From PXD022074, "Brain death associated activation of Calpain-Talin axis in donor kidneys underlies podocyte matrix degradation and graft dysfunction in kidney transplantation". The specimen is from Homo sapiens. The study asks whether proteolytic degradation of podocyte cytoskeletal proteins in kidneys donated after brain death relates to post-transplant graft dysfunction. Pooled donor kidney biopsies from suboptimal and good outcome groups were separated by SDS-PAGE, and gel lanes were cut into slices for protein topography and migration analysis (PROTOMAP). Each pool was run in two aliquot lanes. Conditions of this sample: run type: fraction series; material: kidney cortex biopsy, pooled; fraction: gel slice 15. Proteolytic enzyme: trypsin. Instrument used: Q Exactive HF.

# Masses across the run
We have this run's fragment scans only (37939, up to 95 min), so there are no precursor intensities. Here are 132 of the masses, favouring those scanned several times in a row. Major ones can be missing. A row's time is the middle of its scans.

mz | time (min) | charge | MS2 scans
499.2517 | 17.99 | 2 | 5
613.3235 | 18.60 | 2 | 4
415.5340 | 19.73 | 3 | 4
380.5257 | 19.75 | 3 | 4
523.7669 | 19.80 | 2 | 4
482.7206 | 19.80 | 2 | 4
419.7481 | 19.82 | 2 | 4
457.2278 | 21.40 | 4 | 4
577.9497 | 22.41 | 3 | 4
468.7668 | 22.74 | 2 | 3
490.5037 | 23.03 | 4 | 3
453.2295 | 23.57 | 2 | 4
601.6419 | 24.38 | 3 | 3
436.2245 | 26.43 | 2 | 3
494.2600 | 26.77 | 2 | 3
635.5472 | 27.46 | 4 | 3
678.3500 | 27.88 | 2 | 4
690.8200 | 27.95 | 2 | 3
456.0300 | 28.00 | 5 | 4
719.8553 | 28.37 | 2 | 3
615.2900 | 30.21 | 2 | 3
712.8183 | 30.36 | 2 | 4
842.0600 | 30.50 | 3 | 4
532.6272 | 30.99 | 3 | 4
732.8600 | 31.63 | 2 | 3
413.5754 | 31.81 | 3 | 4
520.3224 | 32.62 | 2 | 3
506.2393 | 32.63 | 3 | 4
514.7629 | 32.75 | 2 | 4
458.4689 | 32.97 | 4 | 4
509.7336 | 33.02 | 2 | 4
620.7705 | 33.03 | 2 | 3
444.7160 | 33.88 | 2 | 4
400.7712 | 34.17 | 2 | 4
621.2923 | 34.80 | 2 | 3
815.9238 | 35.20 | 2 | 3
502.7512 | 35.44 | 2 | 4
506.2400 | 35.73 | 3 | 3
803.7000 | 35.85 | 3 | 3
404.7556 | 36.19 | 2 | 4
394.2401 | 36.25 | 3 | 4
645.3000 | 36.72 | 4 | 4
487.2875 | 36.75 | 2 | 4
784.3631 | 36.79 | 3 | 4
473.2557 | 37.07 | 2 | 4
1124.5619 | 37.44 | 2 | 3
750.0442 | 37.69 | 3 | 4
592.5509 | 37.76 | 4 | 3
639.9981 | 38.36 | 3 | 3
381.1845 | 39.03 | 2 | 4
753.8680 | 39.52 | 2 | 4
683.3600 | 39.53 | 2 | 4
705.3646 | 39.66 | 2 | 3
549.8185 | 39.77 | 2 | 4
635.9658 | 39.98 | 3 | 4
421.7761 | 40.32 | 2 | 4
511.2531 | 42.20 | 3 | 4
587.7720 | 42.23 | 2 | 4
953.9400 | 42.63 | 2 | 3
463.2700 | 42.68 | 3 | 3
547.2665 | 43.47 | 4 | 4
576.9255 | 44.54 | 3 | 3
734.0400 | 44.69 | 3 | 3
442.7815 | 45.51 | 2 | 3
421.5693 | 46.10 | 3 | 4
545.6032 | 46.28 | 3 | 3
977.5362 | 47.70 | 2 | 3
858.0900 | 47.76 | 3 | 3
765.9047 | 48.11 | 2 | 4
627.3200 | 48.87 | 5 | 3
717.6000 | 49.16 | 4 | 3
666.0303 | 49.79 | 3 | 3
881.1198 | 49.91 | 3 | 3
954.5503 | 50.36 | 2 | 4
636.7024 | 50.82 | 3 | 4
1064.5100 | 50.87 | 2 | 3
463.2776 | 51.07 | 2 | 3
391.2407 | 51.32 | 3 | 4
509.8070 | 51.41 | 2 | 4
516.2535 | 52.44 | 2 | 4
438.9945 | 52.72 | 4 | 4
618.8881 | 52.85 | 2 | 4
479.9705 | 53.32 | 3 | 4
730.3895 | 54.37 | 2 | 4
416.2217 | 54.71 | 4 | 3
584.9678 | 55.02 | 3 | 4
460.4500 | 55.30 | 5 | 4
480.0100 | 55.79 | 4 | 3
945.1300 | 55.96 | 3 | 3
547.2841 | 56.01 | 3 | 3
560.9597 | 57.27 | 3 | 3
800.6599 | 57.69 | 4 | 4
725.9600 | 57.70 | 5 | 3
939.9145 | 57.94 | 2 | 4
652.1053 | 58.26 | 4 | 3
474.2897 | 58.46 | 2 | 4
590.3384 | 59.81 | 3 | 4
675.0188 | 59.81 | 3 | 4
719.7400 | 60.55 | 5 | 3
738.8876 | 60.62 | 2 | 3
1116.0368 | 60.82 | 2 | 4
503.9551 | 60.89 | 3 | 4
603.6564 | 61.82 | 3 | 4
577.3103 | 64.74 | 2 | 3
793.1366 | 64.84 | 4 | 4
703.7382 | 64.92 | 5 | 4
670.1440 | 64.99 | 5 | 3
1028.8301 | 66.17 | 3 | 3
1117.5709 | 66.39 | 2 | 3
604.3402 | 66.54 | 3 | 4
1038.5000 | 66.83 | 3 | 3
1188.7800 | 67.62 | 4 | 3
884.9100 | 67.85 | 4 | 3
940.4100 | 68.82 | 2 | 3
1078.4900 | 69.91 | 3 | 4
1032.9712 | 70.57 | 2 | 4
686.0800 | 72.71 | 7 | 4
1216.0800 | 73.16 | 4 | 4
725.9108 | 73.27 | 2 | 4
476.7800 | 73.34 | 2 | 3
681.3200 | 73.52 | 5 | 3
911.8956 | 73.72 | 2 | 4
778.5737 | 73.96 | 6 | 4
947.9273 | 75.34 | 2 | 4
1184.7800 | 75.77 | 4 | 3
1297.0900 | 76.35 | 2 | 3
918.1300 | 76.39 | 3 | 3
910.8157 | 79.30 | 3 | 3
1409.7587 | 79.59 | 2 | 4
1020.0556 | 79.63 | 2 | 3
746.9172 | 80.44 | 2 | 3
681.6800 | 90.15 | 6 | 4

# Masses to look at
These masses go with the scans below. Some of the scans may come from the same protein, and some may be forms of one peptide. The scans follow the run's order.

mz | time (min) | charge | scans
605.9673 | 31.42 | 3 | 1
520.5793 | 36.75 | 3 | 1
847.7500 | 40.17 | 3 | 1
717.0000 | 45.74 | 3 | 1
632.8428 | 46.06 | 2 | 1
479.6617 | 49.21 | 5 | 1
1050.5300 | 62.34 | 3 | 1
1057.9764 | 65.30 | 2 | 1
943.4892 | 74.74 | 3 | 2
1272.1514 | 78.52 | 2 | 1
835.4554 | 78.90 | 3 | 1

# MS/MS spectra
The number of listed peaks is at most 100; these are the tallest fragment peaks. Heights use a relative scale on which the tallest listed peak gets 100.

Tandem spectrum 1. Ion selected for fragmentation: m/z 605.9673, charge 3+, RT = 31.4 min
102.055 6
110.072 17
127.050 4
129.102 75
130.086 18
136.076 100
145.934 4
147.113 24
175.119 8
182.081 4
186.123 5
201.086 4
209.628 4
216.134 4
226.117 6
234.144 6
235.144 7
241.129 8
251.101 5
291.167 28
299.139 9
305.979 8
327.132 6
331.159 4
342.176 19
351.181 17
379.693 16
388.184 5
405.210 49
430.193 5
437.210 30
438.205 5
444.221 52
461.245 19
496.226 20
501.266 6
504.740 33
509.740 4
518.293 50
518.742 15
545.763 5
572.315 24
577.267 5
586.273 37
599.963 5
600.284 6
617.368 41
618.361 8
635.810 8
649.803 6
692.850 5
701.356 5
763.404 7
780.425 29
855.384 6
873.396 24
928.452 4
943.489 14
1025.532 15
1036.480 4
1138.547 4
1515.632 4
Candidates, best first:
1. TRADKEGDYYVLNGSK, 99%
Assignments:
102.055 → imm. E
129.102 → y(1)-H2O
130.086 → y(1)-NH3
136.076 → imm. Y
147.113 → y(1)
216.134 → y(2)-H2O
234.144 → y(2)
241.129 → b(2)-NH3
291.167 → y(3)
299.139 → int YY-CO
327.132 → int YY
342.176 → b(6)-H2O 2+
351.181 → b(6) 2+
379.693 → b(7) 2+
388.184 → y(4)-NH3
405.210 → y(4)
430.193 → int DKEG
437.210 → b(8) 2+
444.221 → b(4)
501.266 → y(5)-NH3
509.740 → b(9)-H2O 2+
518.293 → y(5)
518.742 → b(9) 2+
572.315 → b(5)
599.963 → precursor-H2O 3+
600.284 → precursor-NH3 3+
617.368 → y(6)
649.803 → b(11) 2+
701.356 → b(6)
763.404 → y(7)-NH3
780.425 → y(7)
855.384 → b(8)-H2O
873.396 → b(8)
943.489 → y(8)
1036.480 → b(9)

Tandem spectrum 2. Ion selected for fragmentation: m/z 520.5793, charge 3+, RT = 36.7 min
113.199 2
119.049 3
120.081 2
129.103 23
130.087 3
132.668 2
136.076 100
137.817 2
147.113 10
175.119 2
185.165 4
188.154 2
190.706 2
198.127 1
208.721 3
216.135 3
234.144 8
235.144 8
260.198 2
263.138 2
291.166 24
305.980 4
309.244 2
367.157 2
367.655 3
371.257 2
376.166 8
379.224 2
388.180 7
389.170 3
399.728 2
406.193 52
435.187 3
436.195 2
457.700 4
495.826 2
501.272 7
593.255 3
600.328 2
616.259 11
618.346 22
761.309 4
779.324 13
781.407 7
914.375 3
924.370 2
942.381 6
Relative to scan 1, the neutral mass is about 256.16 Da lighter. The peaks in common include scan 1's y(1), y(2) and y(3).
Candidates, best first:
1. ADKEGDYYVLN(deam)GSK, 99%
Assignments:
129.103 → y(1)-H2O
130.087 → y(1)-NH3
136.076 → imm. Y
147.113 → y(1)
216.135 → y(2)-H2O
234.144 → y(2)
235.144 → int YV-CO
263.138 → int YV
291.166 → y(3)
388.180 → y(4)-H2O
389.170 → y(4)-NH3
406.193 → y(4)
501.272 → y(5)-H2O
600.328 → y(6)-H2O
616.259 → b(6)
618.346 → y(6)
761.309 → b(7)-H2O
779.324 → b(7)
781.407 → y(7)
924.370 → b(8)-H2O
942.381 → b(8)

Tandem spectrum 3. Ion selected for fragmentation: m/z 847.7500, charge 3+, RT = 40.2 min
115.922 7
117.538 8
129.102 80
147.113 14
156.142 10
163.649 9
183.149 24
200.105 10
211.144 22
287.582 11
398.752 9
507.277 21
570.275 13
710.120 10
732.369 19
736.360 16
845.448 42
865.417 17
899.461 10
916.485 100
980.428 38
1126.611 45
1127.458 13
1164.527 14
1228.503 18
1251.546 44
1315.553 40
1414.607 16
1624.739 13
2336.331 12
Candidates, best first:
1. KFAQEQIAPLVSTM(ox)DENSKMEK selected as M+1, 98%
Assignments:
129.102 → y(1)-H2O
147.113 → y(1)
183.149 → int PL-CO
211.144 → int PL
507.277 → b(9) 2+
732.369 → b(6)
736.360 → y(6)
845.448 → b(7)
865.417 → y(7)
899.461 → b(8)-NH3
916.485 → b(8)
980.428 → y(8)
1126.611 → b(10)
1127.458 → y(9)
1228.503 → y(10)
1251.546 → y(11)-CH4SO
1315.553 → y(11)
1414.607 → y(12)
1624.739 → y(14)

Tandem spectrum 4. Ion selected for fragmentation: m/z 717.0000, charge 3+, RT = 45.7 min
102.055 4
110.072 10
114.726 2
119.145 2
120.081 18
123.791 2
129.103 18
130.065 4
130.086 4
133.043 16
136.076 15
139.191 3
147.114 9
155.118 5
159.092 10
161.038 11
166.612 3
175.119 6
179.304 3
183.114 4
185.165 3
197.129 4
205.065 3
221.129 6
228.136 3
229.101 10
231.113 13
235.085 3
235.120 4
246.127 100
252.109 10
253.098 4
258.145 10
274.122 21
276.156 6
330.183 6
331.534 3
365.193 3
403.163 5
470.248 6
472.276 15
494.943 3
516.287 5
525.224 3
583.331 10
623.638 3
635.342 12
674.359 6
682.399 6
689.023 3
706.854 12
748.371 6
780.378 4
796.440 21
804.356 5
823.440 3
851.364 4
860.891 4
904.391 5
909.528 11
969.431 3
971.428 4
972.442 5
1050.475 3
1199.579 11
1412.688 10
Candidates, best first:
1. C(cam)IEWM(ox)GGVGYTKDYPVEK selected as M+1, 95%
Assignments:
102.055 → imm. E
129.103 → y(1)-H2O
130.086 → y(1)-NH3
133.043 → a(1)
136.076 → imm. Y
147.114 → y(1)
159.092 → imm. W
197.129 → int PV
205.065 → int M(ox)G
246.127 → a(2)
258.145 → y(2)-H2O
274.122 → b(2)
276.156 → y(2)
403.163 → b(3)
472.276 → y(4)
635.342 → y(5)
706.854 → y(13) 2+
748.371 → y(14)-CH4SO 2+
780.378 → y(14) 2+
1199.579 → y(10)
1412.688 → y(13)

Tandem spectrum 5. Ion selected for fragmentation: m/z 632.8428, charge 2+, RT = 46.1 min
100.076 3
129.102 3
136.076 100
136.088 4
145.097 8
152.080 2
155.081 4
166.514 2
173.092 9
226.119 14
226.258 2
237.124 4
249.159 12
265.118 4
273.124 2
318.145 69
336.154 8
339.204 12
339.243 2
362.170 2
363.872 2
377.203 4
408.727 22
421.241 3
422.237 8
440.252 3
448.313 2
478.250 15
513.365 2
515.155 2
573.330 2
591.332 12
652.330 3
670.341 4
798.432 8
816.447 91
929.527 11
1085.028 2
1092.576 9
Candidates, best first:
1. ATYLPQLTTEK, 99%
Assignments:
129.102 → y(1)-H2O
136.076 → imm. Y
145.097 → a(2)
155.081 → b(2)-H2O
173.092 → b(2)
226.119 → int PQ
237.124 → int TY-CO
265.118 → int TY
318.145 → b(3)-H2O
336.154 → b(3)
339.204 → int LPQ
377.203 → y(3)
408.727 → y(7) 2+
440.252 → int PQLT
478.250 → y(4)
573.330 → y(5)-H2O
591.332 → y(5)
670.341 → int PQLTTE
798.432 → y(7)-H2O
816.447 → y(7)
929.527 → y(8)
1092.576 → y(9)

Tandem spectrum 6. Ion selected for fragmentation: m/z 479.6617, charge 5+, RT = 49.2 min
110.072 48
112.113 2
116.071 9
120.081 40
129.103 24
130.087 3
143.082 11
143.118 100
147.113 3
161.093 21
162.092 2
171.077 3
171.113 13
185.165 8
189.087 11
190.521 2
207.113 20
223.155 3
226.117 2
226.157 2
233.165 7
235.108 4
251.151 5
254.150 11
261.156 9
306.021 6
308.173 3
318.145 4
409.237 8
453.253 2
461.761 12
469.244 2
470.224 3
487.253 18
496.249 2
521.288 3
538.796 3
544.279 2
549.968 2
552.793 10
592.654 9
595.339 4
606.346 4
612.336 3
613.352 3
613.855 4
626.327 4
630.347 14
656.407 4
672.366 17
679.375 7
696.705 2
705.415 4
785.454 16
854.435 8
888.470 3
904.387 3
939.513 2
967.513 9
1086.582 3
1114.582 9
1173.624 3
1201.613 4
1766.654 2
Candidates, best first:
1. GITSFLVDRDTPGLHIGKPENK, 99%
Assignments:
110.072 → imm. H
120.081 → imm. F
129.103 → y(1)-H2O
130.087 → y(1)-NH3
143.118 → a(2)
147.113 → y(1)
161.093 → int TS-CO
171.077 → int TS-H2O
171.113 → b(2)
189.087 → int TS
207.113 → int SF-CO
223.155 → int LH-CO
226.157 → int KP
235.108 → int SF
251.151 → int LH
254.150 → b(3)-H2O
261.156 → y(2)
308.173 → y(5) 2+
453.253 → y(8)-NH3 2+
461.761 → y(8) 2+
469.244 → y(4)-H2O
470.224 → y(4)-NH3
487.253 → y(4)
521.288 → y(14) 3+
544.279 → b(10)-NH3 2+
552.793 → b(10) 2+
592.654 → y(16) 3+
595.339 → y(11) 2+
630.347 → y(17) 3+
672.366 → y(6)
679.375 → y(18) 3+
785.454 → y(7)
888.470 → y(16) 2+

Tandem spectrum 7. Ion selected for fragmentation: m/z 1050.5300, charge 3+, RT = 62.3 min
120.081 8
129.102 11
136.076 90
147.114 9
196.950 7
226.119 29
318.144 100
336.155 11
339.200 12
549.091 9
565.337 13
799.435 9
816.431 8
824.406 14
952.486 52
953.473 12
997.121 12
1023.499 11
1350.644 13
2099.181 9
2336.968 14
Candidates, best first:
1. ATYLPQLTTEKVGSFC(cam)LSEAGAGSDSFALK selected as M+1, 60%
2. none of these, 40%
Assignments:
120.081 → imm. F
129.102 → y(1)-H2O
136.076 → imm. Y
147.114 → y(1)
226.119 → int PQ
318.144 → b(3)-H2O
336.155 → b(3)
339.200 → int LPQ
565.337 → y(5)
824.406 → y(8)
952.486 → y(10)
1023.499 → y(11)
1350.644 → y(26) 2+

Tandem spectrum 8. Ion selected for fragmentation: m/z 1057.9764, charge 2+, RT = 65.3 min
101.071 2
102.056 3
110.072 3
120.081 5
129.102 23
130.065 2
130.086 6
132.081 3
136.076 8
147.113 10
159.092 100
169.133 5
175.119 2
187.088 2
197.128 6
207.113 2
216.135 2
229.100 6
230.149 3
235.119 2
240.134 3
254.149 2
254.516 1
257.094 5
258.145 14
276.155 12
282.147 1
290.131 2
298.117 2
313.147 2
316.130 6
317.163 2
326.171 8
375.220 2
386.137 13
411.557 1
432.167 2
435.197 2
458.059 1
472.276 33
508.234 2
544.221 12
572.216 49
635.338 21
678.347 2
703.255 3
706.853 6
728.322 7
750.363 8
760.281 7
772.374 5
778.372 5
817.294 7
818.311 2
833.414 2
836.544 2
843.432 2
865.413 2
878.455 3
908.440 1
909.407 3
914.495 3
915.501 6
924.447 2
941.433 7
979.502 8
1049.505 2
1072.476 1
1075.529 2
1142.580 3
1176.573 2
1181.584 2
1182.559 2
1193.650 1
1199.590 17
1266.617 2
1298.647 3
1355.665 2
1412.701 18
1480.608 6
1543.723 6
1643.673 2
Candidates, best first:
1. C(pyrocam)IEWMGGVGYTKDYPVEK, 75%
2. none of these, 25%
Assignments:
102.056 → imm. E
129.102 → y(1)-H2O
130.086 → y(1)-NH3
136.076 → imm. Y
147.113 → y(1)
159.092 → imm. W
169.133 → int PV-CO
197.128 → int PV
229.100 → a(2)
230.149 → int TK
257.094 → b(2)
258.145 → y(2)-H2O
276.155 → y(2)
298.117 → int EW-H2O
316.130 → int EW
326.171 → int PVE
375.220 → y(3)
386.137 → b(3)
432.167 → int WMGG
472.276 → y(4)
544.221 → a(4)
572.216 → b(4)
635.338 → y(5)
678.347 → y(12) 2+
703.255 → b(5)
706.853 → y(13) 2+
750.363 → y(6)
760.281 → b(6)
772.374 → y(14) 2+
817.294 → b(7)
865.413 → y(15) 2+
878.455 → y(7)
979.502 → y(8)
1142.580 → y(9)
1181.584 → y(10)-H2O
1182.559 → y(10)-NH3
1199.590 → y(10)
1298.647 → y(11)
1355.665 → y(12)
1412.701 → y(13)
1480.608 → b(13)
1543.723 → y(14)
1643.673 → b(14)

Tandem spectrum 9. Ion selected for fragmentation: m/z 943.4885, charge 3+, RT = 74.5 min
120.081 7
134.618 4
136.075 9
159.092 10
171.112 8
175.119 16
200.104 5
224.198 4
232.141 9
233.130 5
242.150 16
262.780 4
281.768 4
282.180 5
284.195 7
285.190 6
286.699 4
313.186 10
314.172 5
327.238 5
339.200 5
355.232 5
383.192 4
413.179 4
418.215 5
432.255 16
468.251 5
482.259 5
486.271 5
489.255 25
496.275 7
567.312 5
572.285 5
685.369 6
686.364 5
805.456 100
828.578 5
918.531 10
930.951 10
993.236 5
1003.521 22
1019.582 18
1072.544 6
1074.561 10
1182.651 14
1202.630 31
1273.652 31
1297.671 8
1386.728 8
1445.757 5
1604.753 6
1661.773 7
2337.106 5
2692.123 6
Candidates, best first:
1. IGIAAQMLGLAQGC(cam)FDYTIPYIKER, 99%
Assignments:
120.081 → imm. F
136.075 → imm. Y
171.112 → b(2)
175.119 → y(1)
200.104 → int AQ
242.150 → int GIA
284.195 → b(3)
313.186 → int LAQ
327.238 → a(4)
355.232 → b(4)
432.255 → y(3)
685.369 → b(7)
805.456 → y(6)
918.531 → y(7)
930.951 → y(15) 2+
1019.582 → y(8)
1072.544 → y(18) 2+
1182.651 → y(9)
1297.671 → y(10)
1604.753 → y(12)
1661.773 → y(13)

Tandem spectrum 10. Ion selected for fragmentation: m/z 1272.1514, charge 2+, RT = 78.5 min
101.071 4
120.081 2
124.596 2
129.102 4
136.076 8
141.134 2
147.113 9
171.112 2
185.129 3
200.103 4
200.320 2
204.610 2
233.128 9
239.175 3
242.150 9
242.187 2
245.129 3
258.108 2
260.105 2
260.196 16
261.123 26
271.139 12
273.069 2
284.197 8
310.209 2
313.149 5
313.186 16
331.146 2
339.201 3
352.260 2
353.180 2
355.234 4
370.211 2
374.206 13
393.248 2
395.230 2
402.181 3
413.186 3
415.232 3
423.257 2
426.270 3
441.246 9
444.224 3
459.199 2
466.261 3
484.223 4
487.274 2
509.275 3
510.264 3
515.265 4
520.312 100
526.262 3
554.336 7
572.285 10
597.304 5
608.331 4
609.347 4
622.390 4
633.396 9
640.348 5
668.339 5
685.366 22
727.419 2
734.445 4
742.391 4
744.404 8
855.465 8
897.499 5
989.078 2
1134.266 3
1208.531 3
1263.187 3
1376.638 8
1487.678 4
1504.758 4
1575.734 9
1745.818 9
Against scan 9, this peptide measures about 285.16 Da lighter. Recurring here: that scan's b(2), b(3), b(4) and b(7). Moved by the same mass: that scan's y(6) to 520.312 (y(4) here), y(9) to 897.499 (y(7) here), y(13) to 1376.638 (y(11) here).
Candidates, best first:
1. IGIAAQMLGLAQGC(cam)FDYTIPYIK, 99%
Assignments:
101.071 → imm. Q
120.081 → imm. F
129.102 → y(1)-H2O
136.076 → imm. Y
147.113 → y(1)
171.112 → b(2)
185.129 → int IA
200.103 → int AQ
233.128 → int PY-CO
242.150 → int GIA
242.187 → y(2)-H2O
245.129 → int ML
260.105 → int QM
260.196 → y(2)
261.123 → int PY
271.139 → int AAQ
284.197 → b(3)
313.186 → int LAQ
355.234 → b(4)
374.206 → int IPY
402.181 → int AAQM
423.257 → y(3)
426.270 → b(5)
444.224 → int AQML
520.312 → y(4)
554.336 → b(6)
633.396 → y(5)
668.339 → b(7)-NH3
685.366 → b(7)
734.445 → y(6)
855.465 → b(9)
897.499 → y(7)
1376.638 → y(11)
1487.678 → y(12)-NH3
1575.734 → y(13)

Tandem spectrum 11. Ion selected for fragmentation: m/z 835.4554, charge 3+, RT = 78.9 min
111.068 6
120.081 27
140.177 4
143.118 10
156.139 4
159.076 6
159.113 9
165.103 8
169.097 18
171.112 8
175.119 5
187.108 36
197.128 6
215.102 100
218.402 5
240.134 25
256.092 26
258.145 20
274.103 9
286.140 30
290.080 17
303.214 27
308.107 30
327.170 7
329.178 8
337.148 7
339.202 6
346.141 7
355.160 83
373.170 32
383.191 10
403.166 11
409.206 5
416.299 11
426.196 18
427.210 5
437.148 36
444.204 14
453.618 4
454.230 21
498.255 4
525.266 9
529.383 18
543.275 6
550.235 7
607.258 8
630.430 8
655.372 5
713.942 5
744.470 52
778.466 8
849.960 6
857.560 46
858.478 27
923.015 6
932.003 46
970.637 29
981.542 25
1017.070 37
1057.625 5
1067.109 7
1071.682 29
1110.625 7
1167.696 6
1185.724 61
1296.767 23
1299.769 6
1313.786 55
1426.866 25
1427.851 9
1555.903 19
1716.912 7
Candidates, best first:
1. VDASVAVFC(cam)EIQNTLINTLIRK, 99%
Assignments:
120.081 → imm. F
143.118 → int VA-CO
159.076 → int AS
171.112 → int VA
187.108 → a(2)
215.102 → b(2)
256.092 → int DAS-H2O
258.145 → a(3)
274.103 → int DAS
286.140 → b(3)
290.080 → int C(cam)E
303.214 → y(2)
308.107 → int FC(cam)
329.178 → int NTL
355.160 → b(4)-H2O
373.170 → b(4)
403.166 → int C(cam)EI
416.299 → y(3)
437.148 → int FC(cam)E
454.230 → b(5)-H2O
525.266 → b(6)-H2O
529.383 → y(4)
543.275 → b(6)
550.235 → int FC(cam)EI
630.430 → y(5)
713.942 → y(12) 2+
744.470 → y(6)
778.466 → y(13) 2+
849.960 → y(14)-NH3 2+
857.560 → y(7)
858.478 → y(14) 2+
923.015 → y(15)-H2O 2+
932.003 → y(15) 2+
970.637 → y(8)
981.542 → y(16) 2+
1017.070 → y(17) 2+
1071.682 → y(9)
1185.724 → y(10)
1296.767 → y(11)-NH3
1313.786 → y(11)
1426.866 → y(12)
1555.903 → y(13)

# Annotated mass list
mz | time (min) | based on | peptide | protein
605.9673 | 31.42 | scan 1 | TRADKEGDYYVLNGSK | ACADSB
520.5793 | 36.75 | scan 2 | ADKEGDYYVLN(deam)GSK | ACADSB
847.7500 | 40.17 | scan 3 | KFAQEQIAPLVSTM(ox)DENSKMEK selected as M+1 | ACADSB
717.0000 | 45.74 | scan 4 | C(cam)IEWM(ox)GGVGYTKDYPVEK selected as M+1 | ACADSB
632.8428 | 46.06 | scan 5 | ATYLPQLTTEK | ACADSB
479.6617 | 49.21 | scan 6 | GITSFLVDRDTPGLHIGKPENK | ACADSB
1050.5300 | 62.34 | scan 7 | ATYLPQLTTEKVGSFC(cam)LSEAGAGSDSFALK selected as M+1 (uncertain) | ACADSB, if the peptide is right
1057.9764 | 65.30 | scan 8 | C(pyrocam)IEWMGGVGYTKDYPVEK (uncertain) | ACADSB, if the peptide is right
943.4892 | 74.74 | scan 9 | IGIAAQMLGLAQGC(cam)FDYTIPYIKER | ACADSB
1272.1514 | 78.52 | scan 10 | IGIAAQMLGLAQGC(cam)FDYTIPYIK | ACADSB
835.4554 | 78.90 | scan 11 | VDASVAVFC(cam)EIQNTLINTLIRK | ACADSB

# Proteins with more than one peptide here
- Scans 1, 2, 3, 4, 5, 6, 9, 10 and 11: 9 peptides of Short/branched chain specific acyl-CoA dehydrogenase, mitochondrial (ACADSB, P45954). These scans cover residues 70-91, 131-152, 160-170, 190-205, 231-252, 295-319 and 385-402 of its 432 residues. Scans 7 and 8 may belong here too.